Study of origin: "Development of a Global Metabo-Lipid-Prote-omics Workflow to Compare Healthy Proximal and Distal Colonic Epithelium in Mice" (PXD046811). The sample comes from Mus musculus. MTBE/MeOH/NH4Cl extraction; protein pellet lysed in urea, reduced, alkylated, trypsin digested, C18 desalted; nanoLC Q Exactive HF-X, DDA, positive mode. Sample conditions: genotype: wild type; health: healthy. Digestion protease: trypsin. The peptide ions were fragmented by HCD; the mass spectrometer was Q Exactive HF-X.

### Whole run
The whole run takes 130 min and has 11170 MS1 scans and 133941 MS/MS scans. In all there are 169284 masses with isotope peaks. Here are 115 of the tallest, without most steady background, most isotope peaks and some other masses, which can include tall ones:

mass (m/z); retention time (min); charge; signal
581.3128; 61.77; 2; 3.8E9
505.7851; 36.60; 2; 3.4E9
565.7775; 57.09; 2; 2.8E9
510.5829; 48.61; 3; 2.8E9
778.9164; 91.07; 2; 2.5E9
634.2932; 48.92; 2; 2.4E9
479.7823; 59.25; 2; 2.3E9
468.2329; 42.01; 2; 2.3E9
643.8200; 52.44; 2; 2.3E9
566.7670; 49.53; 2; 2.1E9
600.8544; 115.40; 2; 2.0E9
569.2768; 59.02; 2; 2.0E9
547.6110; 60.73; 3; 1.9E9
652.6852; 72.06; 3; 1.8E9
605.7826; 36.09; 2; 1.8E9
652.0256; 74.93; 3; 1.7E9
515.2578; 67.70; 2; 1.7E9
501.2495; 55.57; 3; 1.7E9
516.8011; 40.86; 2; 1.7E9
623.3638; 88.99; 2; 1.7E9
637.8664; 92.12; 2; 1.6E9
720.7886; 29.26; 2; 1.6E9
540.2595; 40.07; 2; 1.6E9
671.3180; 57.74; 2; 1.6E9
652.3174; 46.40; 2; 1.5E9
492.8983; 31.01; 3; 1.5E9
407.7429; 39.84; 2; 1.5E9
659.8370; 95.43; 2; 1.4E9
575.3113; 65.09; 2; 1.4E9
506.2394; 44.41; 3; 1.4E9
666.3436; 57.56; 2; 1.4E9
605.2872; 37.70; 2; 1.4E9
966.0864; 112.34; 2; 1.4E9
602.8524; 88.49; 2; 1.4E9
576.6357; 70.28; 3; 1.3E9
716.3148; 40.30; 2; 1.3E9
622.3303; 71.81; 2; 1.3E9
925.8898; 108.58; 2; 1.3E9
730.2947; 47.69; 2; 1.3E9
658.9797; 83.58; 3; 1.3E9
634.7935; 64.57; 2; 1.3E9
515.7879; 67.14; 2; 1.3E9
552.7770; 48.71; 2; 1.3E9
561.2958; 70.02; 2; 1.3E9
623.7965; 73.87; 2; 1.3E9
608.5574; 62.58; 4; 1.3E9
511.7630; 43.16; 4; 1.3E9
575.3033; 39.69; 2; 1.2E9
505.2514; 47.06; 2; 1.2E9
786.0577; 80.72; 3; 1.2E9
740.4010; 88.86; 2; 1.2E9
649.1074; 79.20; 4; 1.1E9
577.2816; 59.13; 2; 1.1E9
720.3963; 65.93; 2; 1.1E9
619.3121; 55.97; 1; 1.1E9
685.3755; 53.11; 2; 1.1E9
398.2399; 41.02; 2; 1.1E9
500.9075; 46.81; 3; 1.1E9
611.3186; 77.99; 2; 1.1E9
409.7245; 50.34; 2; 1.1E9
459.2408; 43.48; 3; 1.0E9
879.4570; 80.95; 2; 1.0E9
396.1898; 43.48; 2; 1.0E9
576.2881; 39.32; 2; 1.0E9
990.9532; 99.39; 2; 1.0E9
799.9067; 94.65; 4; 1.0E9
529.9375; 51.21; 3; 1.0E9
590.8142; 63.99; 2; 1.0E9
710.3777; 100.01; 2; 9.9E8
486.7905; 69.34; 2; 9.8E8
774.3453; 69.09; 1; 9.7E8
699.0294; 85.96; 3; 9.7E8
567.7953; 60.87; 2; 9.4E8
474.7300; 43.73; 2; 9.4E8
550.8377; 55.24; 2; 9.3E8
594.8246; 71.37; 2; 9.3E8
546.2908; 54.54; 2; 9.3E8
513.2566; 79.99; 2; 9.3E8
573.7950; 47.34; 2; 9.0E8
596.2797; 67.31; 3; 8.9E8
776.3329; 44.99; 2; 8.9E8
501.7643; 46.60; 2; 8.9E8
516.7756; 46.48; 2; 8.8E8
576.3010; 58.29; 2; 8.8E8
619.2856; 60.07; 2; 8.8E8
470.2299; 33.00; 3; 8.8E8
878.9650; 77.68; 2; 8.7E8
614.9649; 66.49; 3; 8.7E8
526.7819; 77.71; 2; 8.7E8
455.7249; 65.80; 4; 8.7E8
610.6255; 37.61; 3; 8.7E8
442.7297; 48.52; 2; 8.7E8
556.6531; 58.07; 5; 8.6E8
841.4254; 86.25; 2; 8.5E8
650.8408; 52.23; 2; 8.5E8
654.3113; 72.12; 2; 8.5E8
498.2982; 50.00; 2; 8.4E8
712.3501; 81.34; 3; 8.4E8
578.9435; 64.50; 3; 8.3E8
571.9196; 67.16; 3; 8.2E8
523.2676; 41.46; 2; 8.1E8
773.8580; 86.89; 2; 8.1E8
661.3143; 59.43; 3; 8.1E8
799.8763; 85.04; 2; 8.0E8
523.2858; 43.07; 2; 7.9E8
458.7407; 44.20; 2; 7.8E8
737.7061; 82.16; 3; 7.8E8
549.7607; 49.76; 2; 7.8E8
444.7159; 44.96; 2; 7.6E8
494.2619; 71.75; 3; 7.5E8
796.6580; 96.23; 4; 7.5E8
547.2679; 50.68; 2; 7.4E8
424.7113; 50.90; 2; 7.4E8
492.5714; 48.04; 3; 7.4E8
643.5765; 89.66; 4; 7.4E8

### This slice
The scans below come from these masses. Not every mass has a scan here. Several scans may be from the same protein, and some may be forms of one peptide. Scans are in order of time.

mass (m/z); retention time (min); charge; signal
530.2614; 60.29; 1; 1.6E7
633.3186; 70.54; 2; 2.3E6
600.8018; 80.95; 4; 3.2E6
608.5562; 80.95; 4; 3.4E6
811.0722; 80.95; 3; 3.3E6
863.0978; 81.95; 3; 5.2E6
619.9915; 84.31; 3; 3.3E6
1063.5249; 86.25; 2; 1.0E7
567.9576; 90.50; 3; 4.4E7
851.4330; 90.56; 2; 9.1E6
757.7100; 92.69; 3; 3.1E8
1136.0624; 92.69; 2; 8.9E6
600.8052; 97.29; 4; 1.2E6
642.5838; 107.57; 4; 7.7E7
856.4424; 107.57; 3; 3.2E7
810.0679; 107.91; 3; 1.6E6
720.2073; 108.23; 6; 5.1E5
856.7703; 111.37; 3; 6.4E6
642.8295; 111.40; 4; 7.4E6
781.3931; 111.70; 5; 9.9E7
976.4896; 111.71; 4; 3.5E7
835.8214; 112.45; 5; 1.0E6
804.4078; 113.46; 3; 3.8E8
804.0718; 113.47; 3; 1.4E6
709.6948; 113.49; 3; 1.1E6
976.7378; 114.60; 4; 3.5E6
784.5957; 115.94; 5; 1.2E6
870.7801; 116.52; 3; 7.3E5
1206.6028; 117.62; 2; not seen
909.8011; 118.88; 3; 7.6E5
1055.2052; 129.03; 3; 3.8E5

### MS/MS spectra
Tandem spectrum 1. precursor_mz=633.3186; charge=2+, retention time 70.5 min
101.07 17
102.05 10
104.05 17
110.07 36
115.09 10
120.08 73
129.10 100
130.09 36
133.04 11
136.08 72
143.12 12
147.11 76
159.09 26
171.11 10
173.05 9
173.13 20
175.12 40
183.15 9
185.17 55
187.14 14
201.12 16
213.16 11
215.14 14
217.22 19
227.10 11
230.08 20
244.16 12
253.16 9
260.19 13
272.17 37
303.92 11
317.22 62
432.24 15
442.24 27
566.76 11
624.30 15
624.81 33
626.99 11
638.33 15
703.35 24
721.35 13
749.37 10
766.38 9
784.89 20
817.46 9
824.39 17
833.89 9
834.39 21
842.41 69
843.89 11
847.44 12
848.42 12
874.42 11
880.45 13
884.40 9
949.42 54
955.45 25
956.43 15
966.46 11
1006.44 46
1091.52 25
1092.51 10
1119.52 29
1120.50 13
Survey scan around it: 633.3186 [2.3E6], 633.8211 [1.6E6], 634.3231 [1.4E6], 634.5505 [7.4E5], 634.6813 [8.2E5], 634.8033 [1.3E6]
Possible peptides:
#1 RIGN(deam)NFMDGLK [confident]
Fragment ions: 147.11 (y1), 260.19 (y2), 317.22 (y3), 442.24 (b4), 703.35 (b6), 834.39 (b7), 949.42 (b8), 1006.44 (b9), 1119.52 (b10), 129.10 (y1-18), 130.09 (y1-17), 1091.52 (y10-18), 1092.51 (y10-17), 253.16 (b2-17), 624.81 (precursor-17(2+)), 104.05 (M immonium), 120.08 (F immonium)

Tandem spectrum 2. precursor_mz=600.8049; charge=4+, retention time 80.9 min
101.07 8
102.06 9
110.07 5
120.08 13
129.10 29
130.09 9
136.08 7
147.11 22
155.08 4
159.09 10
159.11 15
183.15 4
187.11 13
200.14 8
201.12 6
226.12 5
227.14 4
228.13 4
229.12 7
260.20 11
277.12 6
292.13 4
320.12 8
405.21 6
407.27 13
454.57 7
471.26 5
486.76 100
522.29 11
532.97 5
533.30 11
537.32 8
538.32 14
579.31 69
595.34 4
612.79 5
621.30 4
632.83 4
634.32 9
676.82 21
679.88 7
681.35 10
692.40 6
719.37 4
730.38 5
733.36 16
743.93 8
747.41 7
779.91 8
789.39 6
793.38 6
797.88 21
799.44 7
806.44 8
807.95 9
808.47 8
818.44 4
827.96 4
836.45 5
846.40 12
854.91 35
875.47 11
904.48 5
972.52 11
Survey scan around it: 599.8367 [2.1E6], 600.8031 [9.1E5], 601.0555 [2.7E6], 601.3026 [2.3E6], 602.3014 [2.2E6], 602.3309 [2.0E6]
Possible peptides:
#1 KVNESTQNWHQLENIGN(deam)FIK [confident]
Fragment ions: 147.11 (y1), 260.20 (y2), 407.27 (y3), 522.29 (y4), 579.31 (y5), 692.40 (y6), 806.44 (y7), 471.26 (b4), 612.79 (b10(2+)), 676.82 (b11(2+)), 733.36 (b12(2+)), 797.88 (b13(2+)), 854.91 (b14(2+)), 129.10 (y1-18), 130.09 (y1-17), 846.40 (b14-17(2+)), 320.12 (int. GN(deam)F), 101.07 (Q immonium), 102.06 (E immonium), 110.07 (H immonium), 120.08 (F immonium), 159.09 (W immonium)

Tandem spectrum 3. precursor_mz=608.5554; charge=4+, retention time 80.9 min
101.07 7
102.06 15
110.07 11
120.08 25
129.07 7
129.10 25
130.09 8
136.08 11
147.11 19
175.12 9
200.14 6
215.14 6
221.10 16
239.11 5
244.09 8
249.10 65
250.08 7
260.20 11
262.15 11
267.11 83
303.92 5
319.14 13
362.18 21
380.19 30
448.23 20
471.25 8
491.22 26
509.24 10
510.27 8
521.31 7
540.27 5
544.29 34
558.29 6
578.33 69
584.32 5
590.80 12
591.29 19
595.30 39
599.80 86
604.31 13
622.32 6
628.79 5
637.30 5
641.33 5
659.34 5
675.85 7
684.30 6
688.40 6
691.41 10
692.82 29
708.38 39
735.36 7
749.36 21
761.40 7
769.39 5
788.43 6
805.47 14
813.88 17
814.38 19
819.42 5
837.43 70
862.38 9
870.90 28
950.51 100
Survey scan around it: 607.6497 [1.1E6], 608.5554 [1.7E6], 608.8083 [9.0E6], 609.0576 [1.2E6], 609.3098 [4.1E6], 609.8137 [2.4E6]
Possible peptides:
#1 KVNESTQNW(diox)HQLENIGNFIK [fairly confident]
Fragment ions: 147.11 (y1), 260.20 (y2), 521.31 (y4), 578.33 (y5), 691.41 (y6), 558.29 (b5), 659.34 (b6), 628.79 (b10(2+)), 692.82 (b11(2+)), 749.36 (b12(2+)), 813.88 (b13(2+)), 870.90 (b14(2+)), 129.10 (y1-18), 130.09 (y1-17), 788.43 (y7-17), 540.27 (b5-18), 641.33 (b6-18), 769.39 (b7-18), 684.30 (b11-17(2+)), 862.38 (b14-17(2+)), 319.14 (int. GNF), 101.07 (Q immonium), 102.06 (E immonium), 110.07 (H immonium), 120.08 (F immonium), 814.38 (b13(2+)+i)

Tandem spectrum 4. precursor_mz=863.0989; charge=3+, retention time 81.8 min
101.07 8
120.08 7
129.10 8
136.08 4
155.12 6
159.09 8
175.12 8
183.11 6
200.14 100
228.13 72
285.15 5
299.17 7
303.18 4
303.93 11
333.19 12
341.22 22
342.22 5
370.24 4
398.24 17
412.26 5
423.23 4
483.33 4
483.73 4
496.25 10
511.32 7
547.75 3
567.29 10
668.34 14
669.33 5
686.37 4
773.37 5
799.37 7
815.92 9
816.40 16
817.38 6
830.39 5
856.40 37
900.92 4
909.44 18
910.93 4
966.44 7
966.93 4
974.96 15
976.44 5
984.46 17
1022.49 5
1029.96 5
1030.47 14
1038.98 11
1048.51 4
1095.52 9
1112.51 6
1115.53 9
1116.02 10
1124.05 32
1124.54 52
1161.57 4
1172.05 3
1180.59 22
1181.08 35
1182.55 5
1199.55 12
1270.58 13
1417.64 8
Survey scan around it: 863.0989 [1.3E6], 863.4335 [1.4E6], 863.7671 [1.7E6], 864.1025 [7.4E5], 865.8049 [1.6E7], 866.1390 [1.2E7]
Possible peptides:
#1 NIIGLQMGTNKFASQQGMTAYGTR [confident]
Fragment ions: 175.12 (y1), 333.19 (y3), 496.25 (y4), 567.29 (y5), 668.34 (y6), 799.37 (y7), 856.40 (y8), 984.46 (y9), 1112.51 (y10), 1199.55 (y11), 1270.58 (y12), 1417.64 (y13), 830.39 (y15(2+)), 909.44 (y17(2+)), 974.96 (y18(2+)), 1038.98 (y19(2+)), 1095.52 (y20(2+)), 1124.05 (y21(2+)), 1180.59 (y22(2+)), 228.13 (b2), 341.22 (b3), 398.24 (b4), 511.32 (b5), 966.44 (y9-18), 483.73 (y9-18(2+)), 547.75 (y10-18(2+)), 900.92 (y17-17(2+)), 1030.47 (y19-17(2+)), 1115.53 (y21-17(2+)), 686.37 (b13-17(2+)), 200.14 (a2), 370.24 (a4), 483.33 (a5), 299.17 (int. GLQ), 412.26 (int. IGLQ), 101.07 (Q immonium), 120.08 (F immonium), 136.08 (Y immonium), 1124.54 (y21(2+)+i), 1181.08 (y22(2+)+i)

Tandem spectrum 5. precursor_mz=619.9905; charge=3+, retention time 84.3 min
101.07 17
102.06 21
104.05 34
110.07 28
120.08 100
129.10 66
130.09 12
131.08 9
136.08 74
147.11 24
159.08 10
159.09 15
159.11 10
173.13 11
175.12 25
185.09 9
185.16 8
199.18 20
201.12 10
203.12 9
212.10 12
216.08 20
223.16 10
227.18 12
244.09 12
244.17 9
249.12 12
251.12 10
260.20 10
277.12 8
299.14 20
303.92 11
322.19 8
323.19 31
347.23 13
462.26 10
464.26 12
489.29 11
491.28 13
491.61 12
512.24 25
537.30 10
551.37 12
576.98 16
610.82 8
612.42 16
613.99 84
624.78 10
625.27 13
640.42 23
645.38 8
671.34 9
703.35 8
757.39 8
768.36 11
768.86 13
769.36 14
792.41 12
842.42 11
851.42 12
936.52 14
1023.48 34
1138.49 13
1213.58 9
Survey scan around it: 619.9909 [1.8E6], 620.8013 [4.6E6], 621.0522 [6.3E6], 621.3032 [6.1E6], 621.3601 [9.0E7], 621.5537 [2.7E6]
Possible peptides:
#1 EQELREWIEGVTGRR [fairly confident]
Fragment ions: 175.12 (y1), 489.29 (y4), 645.38 (y6), 323.19 (y6(2+)), 537.30 (y9(2+)), 576.98 (y14(3+)), 1213.58 (b9), 842.42 (b14(2+)), 757.39 (y7-17), 671.34 (y11-17(2+)), 792.41 (y13-17(2+)), 768.36 (b6-17), 102.06 (a1), 613.99 (precursor-18(3+)), 101.07 (Q immonium), 159.09 (W immonium)

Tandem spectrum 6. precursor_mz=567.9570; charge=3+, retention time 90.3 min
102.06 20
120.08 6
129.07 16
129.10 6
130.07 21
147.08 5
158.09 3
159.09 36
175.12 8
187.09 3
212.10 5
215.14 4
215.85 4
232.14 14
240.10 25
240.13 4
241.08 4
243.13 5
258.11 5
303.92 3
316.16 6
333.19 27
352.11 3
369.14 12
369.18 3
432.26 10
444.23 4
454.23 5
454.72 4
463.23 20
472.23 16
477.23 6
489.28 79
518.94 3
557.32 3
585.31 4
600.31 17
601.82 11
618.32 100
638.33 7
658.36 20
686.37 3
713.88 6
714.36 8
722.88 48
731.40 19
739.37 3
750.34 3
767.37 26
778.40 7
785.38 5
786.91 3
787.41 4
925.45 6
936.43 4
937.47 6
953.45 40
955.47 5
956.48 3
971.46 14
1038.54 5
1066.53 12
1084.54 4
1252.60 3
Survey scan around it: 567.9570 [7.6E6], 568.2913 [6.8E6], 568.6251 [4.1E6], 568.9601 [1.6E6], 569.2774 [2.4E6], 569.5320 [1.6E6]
Against scan 5, this peptide measures about 156.10 Da lighter. Shared peaks include scan 5's y1. Shifted by that mass: that scan's y4 to 333.19 (y3 here), y6 to 489.28 (y5 here).
Possible peptides:
#1 EQELREWIEGVTGR [confident]
Fragment ions: 175.12 (y1), 232.14 (y2), 333.19 (y3), 432.26 (y4), 489.28 (y5), 618.32 (y6), 731.40 (y7), 601.82 (y10(2+)), 658.36 (y11(2+)), 722.88 (y12(2+)), 786.91 (y13(2+)), 258.11 (b2), 785.38 (b6), 971.46 (b7), 1084.54 (b8), 158.09 (y1-17), 316.16 (y3-17), 600.31 (y6-18), 713.88 (y12-18(2+)), 778.40 (y13-17(2+)), 240.10 (b2-18), 241.08 (b2-17), 638.33 (b5-18), 767.37 (b6-18), 953.45 (b7-18), 477.23 (b7-18(2+)), 1066.53 (b8-18), 1252.60 (b10-18), 102.06 (a1), 215.14 (int. EL-28), 243.13 (int. EL), 472.23 (int. REW), 585.31 (int. LREW), 159.09 (W immonium), 787.41 (y13(2+)+i)

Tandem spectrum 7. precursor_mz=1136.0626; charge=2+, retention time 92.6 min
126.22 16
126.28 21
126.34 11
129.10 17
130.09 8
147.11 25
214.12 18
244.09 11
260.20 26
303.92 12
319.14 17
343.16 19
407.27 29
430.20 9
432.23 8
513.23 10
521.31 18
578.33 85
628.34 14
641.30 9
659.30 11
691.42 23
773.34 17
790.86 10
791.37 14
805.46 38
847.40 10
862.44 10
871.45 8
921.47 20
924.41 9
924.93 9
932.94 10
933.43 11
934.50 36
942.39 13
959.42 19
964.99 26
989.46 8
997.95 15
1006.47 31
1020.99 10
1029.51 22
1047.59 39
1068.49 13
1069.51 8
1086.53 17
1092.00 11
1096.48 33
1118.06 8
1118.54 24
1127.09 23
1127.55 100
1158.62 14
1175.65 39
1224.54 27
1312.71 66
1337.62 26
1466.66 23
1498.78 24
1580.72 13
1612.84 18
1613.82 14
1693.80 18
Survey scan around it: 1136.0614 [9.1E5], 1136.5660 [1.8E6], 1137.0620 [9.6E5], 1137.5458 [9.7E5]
Compared with scan 2, this peptide measures about 129.08 Da lighter. The peaks in common include scan 2's y1, y2 and y3.
Possible peptides:
#1 VNESTQNWHQLENIGNFIK [confident]
Fragment ions: 147.11 (y1), 260.20 (y2), 407.27 (y3), 521.31 (y4), 578.33 (y5), 691.42 (y6), 805.46 (y7), 934.50 (y8), 1047.59 (y9), 1175.65 (y10), 1312.71 (y11), 1498.78 (y12), 1612.84 (y13), 921.47 (y15(2+)), 964.99 (y16(2+)), 1029.51 (y17(2+)), 1086.53 (y18(2+)), 214.12 (b2), 343.16 (b3), 430.20 (b4), 659.30 (b6), 773.34 (b7), 959.42 (b8), 1096.48 (b9), 1224.54 (b10), 1337.62 (b11), 1466.66 (b12), 1580.72 (b13), 790.86 (b13(2+)), 1693.80 (b14), 847.40 (b14(2+)), 932.94 (b16(2+)), 1006.47 (b17(2+)), 129.10 (y1-18), 130.09 (y1-17), 1158.62 (y10-17), 862.44 (y14-17(2+)), 1020.99 (y17-17(2+)), 513.23 (b5-18), 942.39 (b8-17), 997.95 (b17-17(2+)), 1068.49 (a9), 1127.55 (precursor-17(2+)), 244.09 (int. NE), 319.14 (int. GNF), 432.23 (int. IGNF)

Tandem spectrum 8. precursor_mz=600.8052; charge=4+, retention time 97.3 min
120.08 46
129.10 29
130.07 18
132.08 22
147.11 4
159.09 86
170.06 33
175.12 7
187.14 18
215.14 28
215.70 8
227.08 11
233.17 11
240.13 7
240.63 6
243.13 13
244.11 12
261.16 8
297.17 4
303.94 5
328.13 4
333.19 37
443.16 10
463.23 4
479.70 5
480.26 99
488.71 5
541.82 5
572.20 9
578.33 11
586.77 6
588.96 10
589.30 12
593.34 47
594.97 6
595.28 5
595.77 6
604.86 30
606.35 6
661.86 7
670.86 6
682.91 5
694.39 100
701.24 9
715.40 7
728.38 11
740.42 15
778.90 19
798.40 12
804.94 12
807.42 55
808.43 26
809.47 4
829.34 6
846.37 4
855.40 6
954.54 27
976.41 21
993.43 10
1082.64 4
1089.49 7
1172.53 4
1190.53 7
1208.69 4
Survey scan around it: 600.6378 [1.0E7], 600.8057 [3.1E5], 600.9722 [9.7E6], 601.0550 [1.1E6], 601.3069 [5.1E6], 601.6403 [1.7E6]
Possible peptides: no confident match

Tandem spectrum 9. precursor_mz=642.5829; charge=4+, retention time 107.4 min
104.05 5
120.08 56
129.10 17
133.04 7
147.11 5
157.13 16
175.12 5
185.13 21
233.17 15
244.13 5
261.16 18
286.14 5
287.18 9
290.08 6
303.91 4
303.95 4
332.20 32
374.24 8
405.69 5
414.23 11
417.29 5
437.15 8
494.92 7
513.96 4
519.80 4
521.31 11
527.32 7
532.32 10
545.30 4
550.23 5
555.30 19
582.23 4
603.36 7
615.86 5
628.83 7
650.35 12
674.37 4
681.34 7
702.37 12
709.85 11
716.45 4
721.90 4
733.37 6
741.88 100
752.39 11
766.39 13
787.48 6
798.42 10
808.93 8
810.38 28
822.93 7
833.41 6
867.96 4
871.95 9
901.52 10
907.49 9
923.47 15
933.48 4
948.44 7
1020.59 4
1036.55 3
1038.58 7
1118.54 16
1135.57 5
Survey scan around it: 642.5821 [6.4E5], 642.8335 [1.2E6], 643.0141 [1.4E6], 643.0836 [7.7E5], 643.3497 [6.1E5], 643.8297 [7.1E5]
Possible peptides:
#1 RIGNNFMDGLKDGIILC(cam)EFINK [confident]
Fragment ions: 147.11 (y1), 261.16 (y2), 374.24 (y3), 521.31 (y4), 650.35 (y5), 810.38 (y6), 405.69 (y6(2+)), 923.47 (y7), 1036.55 (y8), 867.96 (y15(2+)), 933.48 (y16(2+)), 555.30 (b5), 702.37 (b6), 833.41 (b7), 948.44 (b8), 1118.54 (b10), 681.34 (b12(2+)), 709.85 (b13(2+)), 766.39 (b14(2+)), 822.93 (b15(2+)), 129.10 (y1-18), 244.13 (y2-17), 674.37 (a6), 286.14 (int. DGL), 414.23 (int. DGLK), 437.15 (int. C(cam)EF), 550.23 (int. LC(cam)EF), 104.05 (M immonium), 120.08 (F immonium), 133.04 (C(cam) immonium)
Probably mixed in: LAFIPESMHNALAPIFR/3 at m/z 643.02, with 175.12 (y1), 185.13 (b2), 332.20 (b3), 532.32 (y4), 603.36 (y5), 716.45 (y6), 787.48 (y7), 901.52 (y8), 1038.58 (y9)

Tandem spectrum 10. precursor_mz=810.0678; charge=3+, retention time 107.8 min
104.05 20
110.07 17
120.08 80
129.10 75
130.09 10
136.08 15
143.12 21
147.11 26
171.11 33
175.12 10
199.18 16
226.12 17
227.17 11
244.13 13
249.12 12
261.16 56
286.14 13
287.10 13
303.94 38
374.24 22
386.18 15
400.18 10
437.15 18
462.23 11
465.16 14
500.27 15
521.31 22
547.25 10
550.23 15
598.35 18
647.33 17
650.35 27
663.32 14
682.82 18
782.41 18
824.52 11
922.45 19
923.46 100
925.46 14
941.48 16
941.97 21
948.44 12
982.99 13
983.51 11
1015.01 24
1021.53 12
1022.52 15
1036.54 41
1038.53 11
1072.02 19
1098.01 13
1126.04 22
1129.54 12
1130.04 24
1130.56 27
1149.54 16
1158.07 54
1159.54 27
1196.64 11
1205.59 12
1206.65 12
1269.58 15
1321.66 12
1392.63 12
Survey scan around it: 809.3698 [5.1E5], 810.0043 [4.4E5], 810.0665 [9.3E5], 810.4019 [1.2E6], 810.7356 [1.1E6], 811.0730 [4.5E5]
Compared with scan 9, the neutral mass is about 139.12 Da lighter. Recurring here: scan 9's y1, y2, y3, y4, y5, y7 and y8.
Possible peptides:
#1 IGN(deam)NFM(ox)DGLKDGIILC(cam)EFINK [fairly confident]
#2 IGNN(deam)FM(ox)DGLKDGIILC(cam)EFINK [doubtful]
The peaks do not settle the modification site.
Fragment ions for the first candidate: 147.11 (y1), 261.16 (y2), 374.24 (y3), 521.31 (y4), 650.35 (y5), 923.46 (y7), 462.23 (y7(2+)), 1036.54 (y8), 1206.65 (y10), 1321.66 (y11), 941.48 (y16(2+)), 1015.01 (y17(2+)), 1072.02 (y18(2+)), 1129.54 (y19(2+)), 1158.07 (y20(2+)), 171.11 (b2), 286.14 (b3), 400.18 (b4), 547.25 (b5), 1392.63 (b13), 129.10 (y1-18), 130.09 (y1-17), 244.13 (y2-17), 1149.54 (y20-17(2+)), 143.12 (a2), 199.18 (int. II-28), 227.17 (int. II), 287.10 (int. GN(deam)N), 437.15 (int. C(cam)EF), 550.23 (int. LC(cam)EF), 104.05 (M immonium), 120.08 (F immonium), 1130.04 (y19(2+)+i)

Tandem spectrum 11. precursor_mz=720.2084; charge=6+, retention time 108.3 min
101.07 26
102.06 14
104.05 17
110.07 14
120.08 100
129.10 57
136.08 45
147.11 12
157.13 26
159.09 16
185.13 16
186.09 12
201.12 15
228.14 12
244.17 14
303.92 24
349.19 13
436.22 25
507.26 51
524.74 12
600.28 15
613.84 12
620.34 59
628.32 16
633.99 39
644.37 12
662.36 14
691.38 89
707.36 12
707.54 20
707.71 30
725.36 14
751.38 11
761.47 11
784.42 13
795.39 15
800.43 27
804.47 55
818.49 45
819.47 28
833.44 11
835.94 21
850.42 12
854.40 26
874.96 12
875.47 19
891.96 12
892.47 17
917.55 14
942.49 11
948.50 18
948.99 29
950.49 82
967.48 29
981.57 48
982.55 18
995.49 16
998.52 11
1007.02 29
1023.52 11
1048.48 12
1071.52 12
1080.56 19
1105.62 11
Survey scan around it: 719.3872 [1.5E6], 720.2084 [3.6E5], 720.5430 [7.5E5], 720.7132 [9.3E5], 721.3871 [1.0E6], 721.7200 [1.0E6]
Possible peptides:
#1 AITKYGVKPHDIFEANDLFENTNHTQVQSTLLALASMAK [fairly confident]
Fragment ions: 147.11 (y1), 349.19 (y3), 436.22 (y4), 507.26 (y5), 620.34 (y6), 691.38 (y7), 804.47 (y8), 917.55 (y9), 1105.62 (y11), 185.13 (b2), 800.43 (b14(2+)), 835.94 (b15(2+)), 950.49 (b17(2+)), 633.99 (b17(3+)), 1007.02 (b18(2+)), 1080.56 (b19(2+)), 995.49 (b26(3+)), 129.10 (y1-18), 201.12 (y2-17), 948.50 (y18-18(2+)), 948.99 (y18-17(2+)), 998.52 (b18-17(2+)), 157.13 (a2), 186.09 (int. AN), 228.14 (int. QV), 101.07 (Q immonium), 102.06 (E immonium), 104.05 (M immonium), 110.07 (H immonium), 120.08 (F immonium), 136.08 (Y immonium)

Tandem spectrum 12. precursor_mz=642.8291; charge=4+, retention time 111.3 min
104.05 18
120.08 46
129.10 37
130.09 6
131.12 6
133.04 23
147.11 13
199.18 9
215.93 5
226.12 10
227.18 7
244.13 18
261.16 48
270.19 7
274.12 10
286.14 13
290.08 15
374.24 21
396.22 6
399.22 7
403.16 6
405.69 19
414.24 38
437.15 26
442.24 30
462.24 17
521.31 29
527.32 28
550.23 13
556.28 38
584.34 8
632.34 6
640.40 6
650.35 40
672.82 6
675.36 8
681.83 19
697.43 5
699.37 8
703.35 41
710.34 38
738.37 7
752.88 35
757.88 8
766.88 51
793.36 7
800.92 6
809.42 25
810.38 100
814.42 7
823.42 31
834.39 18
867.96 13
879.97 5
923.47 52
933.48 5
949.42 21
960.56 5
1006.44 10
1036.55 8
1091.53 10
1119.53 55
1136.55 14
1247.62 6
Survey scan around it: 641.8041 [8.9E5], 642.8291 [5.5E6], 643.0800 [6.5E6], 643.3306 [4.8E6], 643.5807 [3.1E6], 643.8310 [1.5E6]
Against scan 9, the neutral mass is about 0.98 Da heavier. The peaks in common include scan 9's y4, y5, y6, y6(2+), y7, y8, y15(2+) and y16(2+). Moved by the same mass: that scan's b5 to 556.28, b6 to 703.35, b7 to 834.39, b8 to 949.42, b10 to 1119.53.
Possible peptides:
#1 RIGN(deam)NFMDGLKDGIILC(cam)EFINK [fairly confident]
#2 RIGNN(deam)FMDGLKDGIILC(cam)EFINK [doubtful]
The peaks do not settle the modification site.
Fragment ions for the first candidate: 147.11 (y1), 261.16 (y2), 374.24 (y3), 521.31 (y4), 650.35 (y5), 810.38 (y6), 405.69 (y6(2+)), 923.47 (y7), 462.24 (y7(2+)), 1036.55 (y8), 867.96 (y15(2+)), 933.48 (y16(2+)), 270.19 (b2), 442.24 (b4), 556.28 (b5), 703.35 (b6), 834.39 (b7), 949.42 (b8), 1006.44 (b9), 1119.53 (b10), 1247.62 (b11), 681.83 (b12(2+)), 710.34 (b13(2+)), 766.88 (b14(2+)), 823.42 (b15(2+)), 879.97 (b16(2+)), 129.10 (y1-18), 130.09 (y1-17), 244.13 (y2-17), 632.34 (y5-18), 793.36 (y6-17), 672.82 (b12-18(2+)), 757.88 (b14-18(2+)), 814.42 (b15-18(2+)), 675.36 (a6), 1091.53 (a10), 199.18 (int. II-28), 227.18 (int. II), 274.12 (int. LC(cam)), 286.14 (int. IGN(deam)), 290.08 (int. C(cam)E), 399.22 (int. DGII), 403.16 (int. LC(cam)E), 414.24 (int. DGLK), 437.15 (int. C(cam)EF), 550.23 (int. LC(cam)EF), 104.05 (M immonium), 120.08 (F immonium), 133.04 (C(cam) immonium)

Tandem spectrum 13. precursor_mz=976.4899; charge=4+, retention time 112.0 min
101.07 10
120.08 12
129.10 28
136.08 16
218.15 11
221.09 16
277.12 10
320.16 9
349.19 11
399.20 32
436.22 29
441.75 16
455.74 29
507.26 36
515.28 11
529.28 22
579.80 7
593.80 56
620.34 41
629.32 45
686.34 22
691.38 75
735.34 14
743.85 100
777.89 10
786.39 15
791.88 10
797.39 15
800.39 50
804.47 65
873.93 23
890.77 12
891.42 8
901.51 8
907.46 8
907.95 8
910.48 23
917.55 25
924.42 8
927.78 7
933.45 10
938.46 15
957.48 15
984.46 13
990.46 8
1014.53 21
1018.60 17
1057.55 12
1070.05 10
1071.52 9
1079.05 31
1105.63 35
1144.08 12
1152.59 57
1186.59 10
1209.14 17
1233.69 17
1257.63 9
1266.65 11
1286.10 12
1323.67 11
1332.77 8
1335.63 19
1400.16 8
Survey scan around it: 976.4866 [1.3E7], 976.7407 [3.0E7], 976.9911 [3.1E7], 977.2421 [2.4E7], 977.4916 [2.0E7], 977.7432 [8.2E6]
Against scan 11, the neutral mass is about 413.28 Da lighter. Recurring here: that scan's y3, y4, y5, y6, y7, y8, y9 and y11. Shifted by that mass, divided by the ion's charge: scan 11's b14(2+) to 593.80 (b10(2+) here), b15(2+) to 629.32 (b11(2+) here), b17(2+) to 743.85 (b13(2+) here), b18(2+) to 800.39 (b14(2+) here), b19(2+) to 873.93 (b15(2+) here).
Possible peptides:
#1 YGVKPHDIFEANDLFENTNHTQVQSTLLALASMAK [confident]
Fragment ions: 218.15 (y2), 349.19 (y3), 436.22 (y4), 507.26 (y5), 620.34 (y6), 691.38 (y7), 804.47 (y8), 917.55 (y9), 1018.60 (y10), 1105.63 (y11), 1233.69 (y12), 1014.53 (y19(2+)), 1079.05 (y20(2+)), 1152.59 (y21(2+)), 1209.14 (y22(2+)), 1266.65 (y23(2+)), 1323.67 (y24(2+)), 221.09 (b2), 320.16 (b3), 797.39 (b7), 399.20 (b7(2+)), 910.48 (b8), 455.74 (b8(2+)), 1057.55 (b9), 529.28 (b9(2+)), 1186.59 (b10), 593.80 (b10(2+)), 1257.63 (b11), 629.32 (b11(2+)), 686.34 (b12(2+)), 743.85 (b13(2+)), 800.39 (b14(2+)), 873.93 (b15(2+)), 938.46 (b16(2+)), 1286.10 (b22(2+)), 1335.63 (b23(2+)), 890.77 (b23(3+)), 933.45 (b24(3+)), 1071.52 (b28(3+)), 129.10 (y1-18), 1070.05 (y20-18(2+)), 1144.08 (y21-17(2+)), 735.34 (b13-17(2+)), 791.88 (b14-17(2+)), 277.12 (int. FE), 101.07 (Q immonium), 120.08 (F immonium), 136.08 (Y immonium)

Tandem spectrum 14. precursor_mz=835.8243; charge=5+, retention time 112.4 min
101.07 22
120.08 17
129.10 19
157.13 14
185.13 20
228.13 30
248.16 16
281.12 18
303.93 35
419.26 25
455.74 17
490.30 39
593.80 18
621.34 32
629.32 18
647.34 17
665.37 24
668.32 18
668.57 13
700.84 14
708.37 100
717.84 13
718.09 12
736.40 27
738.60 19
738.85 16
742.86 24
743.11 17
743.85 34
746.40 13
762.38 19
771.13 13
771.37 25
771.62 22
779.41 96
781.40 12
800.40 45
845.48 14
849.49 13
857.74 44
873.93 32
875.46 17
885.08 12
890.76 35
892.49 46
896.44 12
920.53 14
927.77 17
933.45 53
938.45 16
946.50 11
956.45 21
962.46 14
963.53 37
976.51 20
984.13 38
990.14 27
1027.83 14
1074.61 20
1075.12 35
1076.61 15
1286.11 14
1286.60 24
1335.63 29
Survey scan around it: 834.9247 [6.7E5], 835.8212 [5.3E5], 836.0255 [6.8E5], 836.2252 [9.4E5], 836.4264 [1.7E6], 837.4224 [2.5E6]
Against scan 13, this peptide measures about 272.15 Da heavier. Shared peaks include scan 13's b13(2+), b14(2+), b15(2+), b16(2+), b22(2+), b23(2+), b23(3+) and b24(3+). Shifted by that mass: that scan's y2 to 490.30 (y4 here), y3 to 621.34 (y5 here), y4 to 708.37 (y6 here), y5 to 779.41 (y7 here), y6 to 892.49 (y8 here).
Possible peptides:
#1 YGVKPHDIFEANDLFENTNHTQVQSTLLALASMAK(carb)TK [fairly confident]
Fragment ions: 248.16 (y2), 419.26 (y3), 490.30 (y4), 621.34 (y5), 708.37 (y6), 779.41 (y7), 892.49 (y8), 963.53 (y9), 1076.61 (y10), 455.74 (b8(2+)), 593.80 (b10(2+)), 629.32 (b11(2+)), 743.85 (b13(2+)), 800.40 (b14(2+)), 873.93 (b15(2+)), 938.45 (b16(2+)), 1286.11 (b22(2+)), 857.74 (b22(3+)), 1335.63 (b23(2+)), 890.76 (b23(3+)), 933.45 (b24(3+)), 962.46 (b25(3+)), 129.10 (y1-18), 762.38 (y7-17), 875.46 (y8-17), 946.50 (y9-17), 157.13 (int. LA-28), 185.13 (int. LA), 228.13 (int. QV), 101.07 (Q immonium), 120.08 (F immonium)

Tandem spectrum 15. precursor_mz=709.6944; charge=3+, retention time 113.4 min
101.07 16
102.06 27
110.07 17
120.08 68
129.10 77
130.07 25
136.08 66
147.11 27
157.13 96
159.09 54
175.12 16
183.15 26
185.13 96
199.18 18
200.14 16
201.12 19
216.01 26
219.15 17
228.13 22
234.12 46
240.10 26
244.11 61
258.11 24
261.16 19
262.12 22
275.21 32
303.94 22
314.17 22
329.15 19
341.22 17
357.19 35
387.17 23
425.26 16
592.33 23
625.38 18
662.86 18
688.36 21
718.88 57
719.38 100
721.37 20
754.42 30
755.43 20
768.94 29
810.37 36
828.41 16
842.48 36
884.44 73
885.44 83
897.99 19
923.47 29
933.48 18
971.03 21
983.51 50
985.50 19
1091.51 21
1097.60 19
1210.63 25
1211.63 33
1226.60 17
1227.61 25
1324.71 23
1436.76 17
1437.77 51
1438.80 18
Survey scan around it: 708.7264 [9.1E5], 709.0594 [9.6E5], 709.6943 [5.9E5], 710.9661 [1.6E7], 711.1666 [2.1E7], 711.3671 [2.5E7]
Compared with scan 9, the neutral mass is about 440.24 Da lighter. Recurring here: that scan's y1, y2, y6, y7 and y16(2+). Shifted by that mass: scan 9's b6 to 262.12 (b2 here).
Possible peptides:
#1 NFMDGLKDGIILC(cam)EFINK [leaning]
Fragment ions: 147.11 (y1), 261.16 (y2), 810.37 (y6), 923.47 (y7), 933.48 (y16(2+)), 262.12 (b2), 1091.51 (b10), 129.10 (y1-18), 244.11 (b2-18), 234.12 (a2), 102.06 (E immonium), 120.08 (F immonium)

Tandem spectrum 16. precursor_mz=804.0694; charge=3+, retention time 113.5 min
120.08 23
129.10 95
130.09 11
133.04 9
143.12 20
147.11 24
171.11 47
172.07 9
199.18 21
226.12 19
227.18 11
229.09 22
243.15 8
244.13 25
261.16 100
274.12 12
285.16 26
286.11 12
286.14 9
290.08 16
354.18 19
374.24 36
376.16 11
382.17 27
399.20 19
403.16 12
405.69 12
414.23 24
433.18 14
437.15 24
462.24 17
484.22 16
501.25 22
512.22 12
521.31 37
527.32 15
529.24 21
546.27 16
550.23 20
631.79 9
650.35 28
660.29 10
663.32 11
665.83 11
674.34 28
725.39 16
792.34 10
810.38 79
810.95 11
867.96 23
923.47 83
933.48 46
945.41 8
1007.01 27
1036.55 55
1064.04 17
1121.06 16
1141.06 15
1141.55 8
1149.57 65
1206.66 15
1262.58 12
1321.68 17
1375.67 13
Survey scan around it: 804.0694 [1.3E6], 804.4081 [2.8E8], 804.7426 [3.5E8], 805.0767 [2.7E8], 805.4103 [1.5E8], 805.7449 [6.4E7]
Against scan 10, the neutral mass is about 18.00 Da lighter. The peaks in common include scan 10's y3, y4, y5, y7, y7(2+), y8, y10 and y11.
Possible peptides:
#1 IGNN(-nh3)FM(ox)DGLKDGIILC(cam)EFINK [tentative]
Fragment ions: 147.11 (y1), 261.16 (y2), 374.24 (y3), 521.31 (y4), 650.35 (y5), 810.38 (y6), 405.69 (y6(2+)), 923.47 (y7), 462.24 (y7(2+)), 1036.55 (y8), 1206.66 (y10), 1321.68 (y11), 725.39 (y12(2+)), 867.96 (y15(2+)), 171.11 (b2), 285.16 (b3), 382.17 (b4), 529.24 (b5), 129.10 (y1-18), 130.09 (y1-17), 243.15 (y2-18), 244.13 (y2-17), 512.22 (b5-17), 143.12 (a2), 354.18 (a4), 501.25 (a5), 172.07 (int. GN), 199.18 (int. II-28), 227.18 (int. II), 274.12 (int. LC(cam)), 286.14 (int. DGL), 290.08 (int. C(cam)E), 403.16 (int. LC(cam)E), 414.23 (int. DGLK), 437.15 (int. C(cam)EF), 550.23 (int. LC(cam)EF), 120.08 (F immonium), 133.04 (C(cam) immonium)

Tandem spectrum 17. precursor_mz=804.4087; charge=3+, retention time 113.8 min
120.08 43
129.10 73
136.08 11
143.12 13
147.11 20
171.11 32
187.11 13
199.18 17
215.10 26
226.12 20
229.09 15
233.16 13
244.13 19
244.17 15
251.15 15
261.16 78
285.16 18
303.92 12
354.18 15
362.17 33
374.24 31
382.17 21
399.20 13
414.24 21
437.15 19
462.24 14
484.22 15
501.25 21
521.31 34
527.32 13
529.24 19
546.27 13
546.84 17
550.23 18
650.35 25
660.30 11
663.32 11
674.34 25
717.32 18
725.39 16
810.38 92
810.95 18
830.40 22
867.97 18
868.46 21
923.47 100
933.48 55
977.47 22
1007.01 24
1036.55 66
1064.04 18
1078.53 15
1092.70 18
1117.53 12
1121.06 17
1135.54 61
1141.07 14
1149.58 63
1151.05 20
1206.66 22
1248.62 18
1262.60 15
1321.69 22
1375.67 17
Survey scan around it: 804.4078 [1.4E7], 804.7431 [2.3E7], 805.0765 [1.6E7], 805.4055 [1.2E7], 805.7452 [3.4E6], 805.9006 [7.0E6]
Relative to scan 9, this peptide measures about 156.10 Da lighter. The peaks in common include that scan's y3, y4, y5, y6, y7, y8, y15(2+) and y16(2+). Moved by the same mass: scan 9's b5 to 399.20 (b4 here), b6 to 546.27 (b5 here).
Possible peptides:
#1 IGNNFMDGLKDGIILC(cam)EFINK [confident]
Fragment ions: 147.11 (y1), 261.16 (y2), 374.24 (y3), 521.31 (y4), 650.35 (y5), 810.38 (y6), 923.47 (y7), 462.24 (y7(2+)), 1036.55 (y8), 1206.66 (y10), 1321.69 (y11), 725.39 (y12(2+)), 867.97 (y15(2+)), 933.48 (y16(2+)), 1007.01 (y17(2+)), 1064.04 (y18(2+)), 1121.06 (y19(2+)), 1149.58 (y20(2+)), 171.11 (b2), 285.16 (b3), 399.20 (b4), 546.27 (b5), 1262.60 (b12), 1375.67 (b13), 129.10 (y1-18), 244.13 (y2-17), 382.17 (b4-17), 529.24 (b5-17), 143.12 (a2), 229.09 (int. NN), 414.24 (int. DGLK), 437.15 (int. C(cam)EF), 550.23 (int. LC(cam)EF), 120.08 (F immonium)
Probably mixed in: DVFLGTFLYEYSR/2 at m/z 805.40, with 215.10 (b2), 362.17 (b3), 717.32 (y5), 830.40 (y6), 977.47 (y7), 1135.54 (y9), 1248.62 (y10)

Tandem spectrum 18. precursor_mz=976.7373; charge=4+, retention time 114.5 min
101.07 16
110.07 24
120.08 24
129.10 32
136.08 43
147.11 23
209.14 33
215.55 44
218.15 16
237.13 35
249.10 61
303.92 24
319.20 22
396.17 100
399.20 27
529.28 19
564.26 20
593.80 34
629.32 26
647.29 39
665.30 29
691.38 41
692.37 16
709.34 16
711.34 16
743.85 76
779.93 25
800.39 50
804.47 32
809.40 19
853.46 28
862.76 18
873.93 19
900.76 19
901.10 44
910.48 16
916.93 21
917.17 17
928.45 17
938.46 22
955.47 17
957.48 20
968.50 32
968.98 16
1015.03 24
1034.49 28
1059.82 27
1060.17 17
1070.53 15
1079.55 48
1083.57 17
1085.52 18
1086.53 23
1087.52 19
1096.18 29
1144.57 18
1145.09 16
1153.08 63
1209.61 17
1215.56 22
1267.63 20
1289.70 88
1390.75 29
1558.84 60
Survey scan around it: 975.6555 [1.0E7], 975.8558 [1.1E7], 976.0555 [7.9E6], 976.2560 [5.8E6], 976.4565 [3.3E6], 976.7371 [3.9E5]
Possible peptides:
#1 YGVKPHDIFEANDLFENTN(deam)HTQVQSTLLALASMAK [tentative]
#2 YGVKPHDIFEANDLFEN(deam)TNHTQVQSTLLALASMAK [doubtful]
#3 YGVKPHDIFEANDLFENTNHTQ(deam)VQSTLLALASMAK [doubtful]
#4 YGVKPHDIFEANDLFENTNHTQVQ(deam)STLLALASMAK [doubtful]
The peaks do not settle the modification site.
Fragment ions for the first candidate: 147.11 (y1), 218.15 (y2), 691.38 (y7), 804.47 (y8), 1015.03 (y19(2+)), 1079.55 (y20(2+)), 1153.08 (y21(2+)), 1209.61 (y22(2+)), 399.20 (b7(2+)), 910.48 (b8), 529.28 (b9(2+)), 593.80 (b10(2+)), 629.32 (b11(2+)), 743.85 (b13(2+)), 800.39 (b14(2+)), 873.93 (b15(2+)), 938.46 (b16(2+)), 129.10 (y1-18), 1070.53 (y20-18(2+)), 1144.57 (y21-17(2+)), 101.07 (Q immonium), 110.07 (H immonium), 120.08 (F immonium), 136.08 (Y immonium)

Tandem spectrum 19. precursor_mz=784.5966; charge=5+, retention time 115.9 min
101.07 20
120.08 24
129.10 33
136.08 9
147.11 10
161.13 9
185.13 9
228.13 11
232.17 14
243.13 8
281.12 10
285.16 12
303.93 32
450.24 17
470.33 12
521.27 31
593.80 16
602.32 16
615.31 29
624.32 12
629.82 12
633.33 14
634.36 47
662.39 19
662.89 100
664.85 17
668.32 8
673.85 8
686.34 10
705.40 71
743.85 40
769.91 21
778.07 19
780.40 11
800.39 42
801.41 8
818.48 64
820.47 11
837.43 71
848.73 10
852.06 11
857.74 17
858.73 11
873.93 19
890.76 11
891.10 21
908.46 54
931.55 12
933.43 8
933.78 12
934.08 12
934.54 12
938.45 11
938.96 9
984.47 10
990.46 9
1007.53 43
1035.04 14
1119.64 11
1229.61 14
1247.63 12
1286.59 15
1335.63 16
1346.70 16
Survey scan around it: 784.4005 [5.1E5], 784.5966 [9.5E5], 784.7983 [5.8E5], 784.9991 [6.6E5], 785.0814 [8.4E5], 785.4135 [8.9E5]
Relative to scan 13, the neutral mass is about 16.02 Da heavier. Shared peaks include that scan's b12(2+), b13(2+), b14(2+), b15(2+), b16(2+), b23(2+), b23(3+) and b24(3+). Shifted by that mass: that scan's y8 to 820.47.
Possible peptides:
#1 YGVKPHDIFEANDLFENTNHTQVQSTLLALASM(ox)AK [fairly confident]
Fragment ions: 147.11 (y1), 820.47 (y8), 593.80 (b10(2+)), 686.34 (b12(2+)), 743.85 (b13(2+)), 800.39 (b14(2+)), 873.93 (b15(2+)), 938.45 (b16(2+)), 857.74 (b22(3+)), 1335.63 (b23(2+)), 890.76 (b23(3+)), 933.43 (b24(3+)), 129.10 (y1-18), 101.07 (Q immonium), 120.08 (F immonium), 136.08 (Y immonium), 891.10 (b23(3+)+i)
Probably mixed in: GVQYLNEIKDSVVAGFQWATK/3 at m/z 785.08, with 285.16 (b3), 633.33 (y5), 837.43 (y7), 908.46 (y8), 1007.53 (y9), 1247.63 (b11), 1346.70 (b12)

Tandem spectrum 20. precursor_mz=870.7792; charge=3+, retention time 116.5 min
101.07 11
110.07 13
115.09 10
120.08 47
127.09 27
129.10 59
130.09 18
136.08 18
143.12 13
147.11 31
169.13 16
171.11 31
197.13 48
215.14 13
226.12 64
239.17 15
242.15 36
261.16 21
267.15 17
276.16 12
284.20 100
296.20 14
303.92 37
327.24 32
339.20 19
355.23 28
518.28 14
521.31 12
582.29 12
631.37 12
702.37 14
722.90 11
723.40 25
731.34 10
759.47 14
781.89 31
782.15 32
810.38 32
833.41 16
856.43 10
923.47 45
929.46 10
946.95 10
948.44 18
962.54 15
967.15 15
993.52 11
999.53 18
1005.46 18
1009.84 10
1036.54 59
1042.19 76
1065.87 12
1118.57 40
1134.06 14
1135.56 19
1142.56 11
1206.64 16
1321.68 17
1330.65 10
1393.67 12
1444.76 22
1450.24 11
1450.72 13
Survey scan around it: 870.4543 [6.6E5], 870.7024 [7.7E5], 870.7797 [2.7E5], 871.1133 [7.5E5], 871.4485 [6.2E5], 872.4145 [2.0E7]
Against scan 9, the neutral mass is about 43.01 Da heavier. The peaks in common include that scan's b7, b8, y1, y2, y4, y6, y7 and y8. Shifted by that mass, divided by the ion's charge: that scan's b13(2+) to 731.34.
Possible peptides:
#1 RIGNNFMDGLK(carb)DGIILC(cam)EFINK [fairly confident]
Fragment ions: 147.11 (y1), 261.16 (y2), 521.31 (y4), 810.38 (y6), 923.47 (y7), 1036.54 (y8), 1206.64 (y10), 1321.68 (y11), 1142.56 (y19(2+)), 702.37 (b6), 833.41 (b7), 948.44 (b8), 1005.46 (b9), 731.34 (b13(2+)), 129.10 (y1-18), 130.09 (y1-17), 1134.06 (y19-17(2+)), 127.09 (b2-17(2+)), 284.20 (int. GII), 120.08 (F immonium)

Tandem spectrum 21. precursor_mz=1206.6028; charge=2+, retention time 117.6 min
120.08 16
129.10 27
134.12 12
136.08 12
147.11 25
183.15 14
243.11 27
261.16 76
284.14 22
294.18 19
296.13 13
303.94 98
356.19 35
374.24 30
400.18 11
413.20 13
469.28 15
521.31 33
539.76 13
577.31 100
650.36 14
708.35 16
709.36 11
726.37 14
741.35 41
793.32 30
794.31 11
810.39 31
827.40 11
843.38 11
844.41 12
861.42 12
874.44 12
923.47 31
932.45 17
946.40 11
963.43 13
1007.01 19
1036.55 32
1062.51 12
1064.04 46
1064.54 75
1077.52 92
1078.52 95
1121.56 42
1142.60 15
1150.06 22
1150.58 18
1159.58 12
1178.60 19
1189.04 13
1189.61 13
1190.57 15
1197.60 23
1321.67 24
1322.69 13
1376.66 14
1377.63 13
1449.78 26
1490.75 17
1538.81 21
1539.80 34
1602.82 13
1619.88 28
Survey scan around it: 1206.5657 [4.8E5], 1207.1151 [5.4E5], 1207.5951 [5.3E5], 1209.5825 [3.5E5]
Against scan 17, the neutral mass is about 0.99 Da heavier. Shared peaks include that scan's y3, y4, y5, y6, y7, y8, y17(2+) and y18(2+). Moved by the same mass, divided by the ion's charge: scan 17's b4 to 400.18, b13 to 1376.66, y19(2+) to 1121.56, y20(2+) to 1150.06.
Possible peptides:
#1 IGN(deam)NFMDGLKDGIILC(cam)EFINK [leaning]
#2 IGNN(deam)FMDGLKDGIILC(cam)EFINK [doubtful]
The peaks do not settle the modification site.
Fragment ions for the first candidate: 147.11 (y1), 261.16 (y2), 374.24 (y3), 521.31 (y4), 650.36 (y5), 810.39 (y6), 923.47 (y7), 1036.55 (y8), 1449.78 (y12), 1619.88 (y14), 1007.01 (y17(2+)), 1064.04 (y18(2+)), 1121.56 (y19(2+)), 1150.06 (y20(2+)), 400.18 (b4), 793.32 (b7), 963.43 (b9), 1376.66 (b13), 1602.82 (b15), 129.10 (y1-18), 946.40 (b9-17), 1197.60 (precursor-18(2+)), 120.08 (F immonium), 1064.54 (y18(2+)+i)

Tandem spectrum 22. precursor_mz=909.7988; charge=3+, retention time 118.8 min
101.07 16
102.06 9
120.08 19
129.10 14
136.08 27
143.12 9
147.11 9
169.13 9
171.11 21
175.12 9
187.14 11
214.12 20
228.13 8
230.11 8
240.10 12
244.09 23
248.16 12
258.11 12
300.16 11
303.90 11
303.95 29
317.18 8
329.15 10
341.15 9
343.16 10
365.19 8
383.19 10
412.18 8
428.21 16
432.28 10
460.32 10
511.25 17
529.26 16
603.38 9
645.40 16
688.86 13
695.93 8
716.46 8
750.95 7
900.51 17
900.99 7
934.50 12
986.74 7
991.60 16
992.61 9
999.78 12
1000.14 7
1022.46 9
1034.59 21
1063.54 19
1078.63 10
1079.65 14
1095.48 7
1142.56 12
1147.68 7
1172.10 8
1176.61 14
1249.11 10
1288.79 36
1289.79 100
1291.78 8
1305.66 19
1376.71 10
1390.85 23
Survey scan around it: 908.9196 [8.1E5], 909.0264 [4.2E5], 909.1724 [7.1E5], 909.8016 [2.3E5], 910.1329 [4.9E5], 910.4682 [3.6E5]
Possible peptides:
#1 VNESTQNWHQLENIGNFIK(carb)AITK [tentative]
Fragment ions: 147.11 (y1), 248.16 (y2), 432.28 (y4), 603.38 (y5), 716.46 (y6), 1034.59 (y9), 1147.68 (y10), 214.12 (b2), 343.16 (b3), 129.10 (y1-18), 1249.11 (y21-17(2+)), 1305.66 (y22-18(2+)), 412.18 (b4-18), 101.07 (Q immonium), 102.06 (E immonium), 120.08 (F immonium)

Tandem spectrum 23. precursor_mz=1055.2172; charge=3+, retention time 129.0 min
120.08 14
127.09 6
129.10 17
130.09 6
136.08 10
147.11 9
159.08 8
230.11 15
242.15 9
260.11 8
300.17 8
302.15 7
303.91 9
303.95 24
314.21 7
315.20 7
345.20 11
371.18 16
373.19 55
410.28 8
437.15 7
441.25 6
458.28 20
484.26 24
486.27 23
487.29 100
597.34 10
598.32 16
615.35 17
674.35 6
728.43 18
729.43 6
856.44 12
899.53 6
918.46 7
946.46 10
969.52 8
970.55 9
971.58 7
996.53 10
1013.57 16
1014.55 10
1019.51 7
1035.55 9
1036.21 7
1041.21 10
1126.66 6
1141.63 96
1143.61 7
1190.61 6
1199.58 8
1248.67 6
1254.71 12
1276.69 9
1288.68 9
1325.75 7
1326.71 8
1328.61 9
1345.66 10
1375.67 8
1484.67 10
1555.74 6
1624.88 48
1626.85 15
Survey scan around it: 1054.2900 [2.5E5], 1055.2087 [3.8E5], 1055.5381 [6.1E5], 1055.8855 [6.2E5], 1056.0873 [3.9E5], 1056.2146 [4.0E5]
Possible peptides:
#1 IGNNFMDGLKDGIILC(cam)EFINK(carb)LQPGSVK [tentative]
Fragment ions: 147.11 (y1), 487.29 (y5), 615.35 (y6), 728.43 (y7), 899.53 (y8), 1013.57 (y9), 1126.66 (y10), 1375.67 (b13), 1019.51 (b18(2+)), 129.10 (y1-18), 130.09 (y1-17), 315.20 (y3-18), 597.34 (y6-18), 598.32 (y6-17), 996.53 (y9-17), 437.15 (int. C(cam)EF), 120.08 (F immonium)

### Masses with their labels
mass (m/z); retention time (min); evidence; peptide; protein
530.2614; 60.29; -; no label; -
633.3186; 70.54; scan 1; RIGN(deam)NFMDGLK; Cnn1
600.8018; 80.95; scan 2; KVNESTQNWHQLENIGN(deam)FIK; Cnn1
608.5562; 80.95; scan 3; KVNESTQNW(diox)HQLENIGNFIK; Cnn1
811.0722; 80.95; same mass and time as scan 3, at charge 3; KVNESTQNW(diox)HQLENIGNFIK; Cnn1
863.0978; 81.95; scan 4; NIIGLQMGTNKFASQQGMTAYGTR; Cnn1
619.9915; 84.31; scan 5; EQELREWIEGVTGRR; Cnn1
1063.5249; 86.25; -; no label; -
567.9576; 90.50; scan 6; EQELREWIEGVTGR; Cnn1
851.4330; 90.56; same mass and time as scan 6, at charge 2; EQELREWIEGVTGR; Cnn1
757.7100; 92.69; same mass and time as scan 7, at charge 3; VNESTQNWHQLENIGNFIK; Cnn1
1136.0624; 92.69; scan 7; VNESTQNWHQLENIGNFIK; Cnn1
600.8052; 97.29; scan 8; no label; -
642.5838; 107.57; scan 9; RIGNNFMDGLKDGIILC(cam)EFINK; Cnn1
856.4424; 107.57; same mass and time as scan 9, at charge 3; RIGNNFMDGLKDGIILC(cam)EFINK; Cnn1
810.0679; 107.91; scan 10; IGN(deam)NFM(ox)DGLKDGIILC(cam)EFINK (site uncertain); Cnn1
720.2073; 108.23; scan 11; AITKYGVKPHDIFEANDLFENTNHTQVQSTLLALASMAK; Cnn1
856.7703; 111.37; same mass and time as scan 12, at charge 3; RIGN(deam)NFMDGLKDGIILC(cam)EFINK (site uncertain); Cnn1
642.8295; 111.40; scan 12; RIGN(deam)NFMDGLKDGIILC(cam)EFINK (site uncertain); Cnn1
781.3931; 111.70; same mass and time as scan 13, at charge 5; YGVKPHDIFEANDLFENTNHTQVQSTLLALASMAK; Cnn1
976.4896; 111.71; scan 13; YGVKPHDIFEANDLFENTNHTQVQSTLLALASMAK; Cnn1
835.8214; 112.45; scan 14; YGVKPHDIFEANDLFENTNHTQVQSTLLALASMAK(carb)TK; Cnn1
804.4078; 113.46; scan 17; IGNNFMDGLKDGIILC(cam)EFINK; Cnn1
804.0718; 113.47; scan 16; IGNN(-nh3)FM(ox)DGLKDGIILC(cam)EFINK (uncertain); Cnn1, if the peptide is right
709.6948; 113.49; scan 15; NFMDGLKDGIILC(cam)EFINK (uncertain); Cnn1, if the peptide is right
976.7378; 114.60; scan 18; YGVKPHDIFEANDLFENTN(deam)HTQVQSTLLALASMAK (site uncertain); Cnn1
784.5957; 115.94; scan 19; YGVKPHDIFEANDLFENTNHTQVQSTLLALASM(ox)AK; Cnn1
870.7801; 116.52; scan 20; RIGNNFMDGLK(carb)DGIILC(cam)EFINK; Cnn1
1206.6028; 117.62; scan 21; IGN(deam)NFMDGLKDGIILC(cam)EFINK (site uncertain); Cnn1
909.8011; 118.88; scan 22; VNESTQNWHQLENIGNFIK(carb)AITK (only a guess); Cnn1, if the peptide is right
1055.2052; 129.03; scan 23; IGNNFMDGLKDGIILC(cam)EFINK(carb)LQPGSVK (only a guess); Cnn1, if the peptide is right

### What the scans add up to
- Scans 1, 2, 3, 4, 5, 6, 7, 9, 10, 11, 12, 13, 14, 17, 18, 19, 20 and 21: 11 peptides of Calponin-1 (Cnn1, Q08091). These scans cover residues 31-66, 74-134 and 162-185 of its 297 residues. Scans 15, 16, 22 and 23 may belong here too.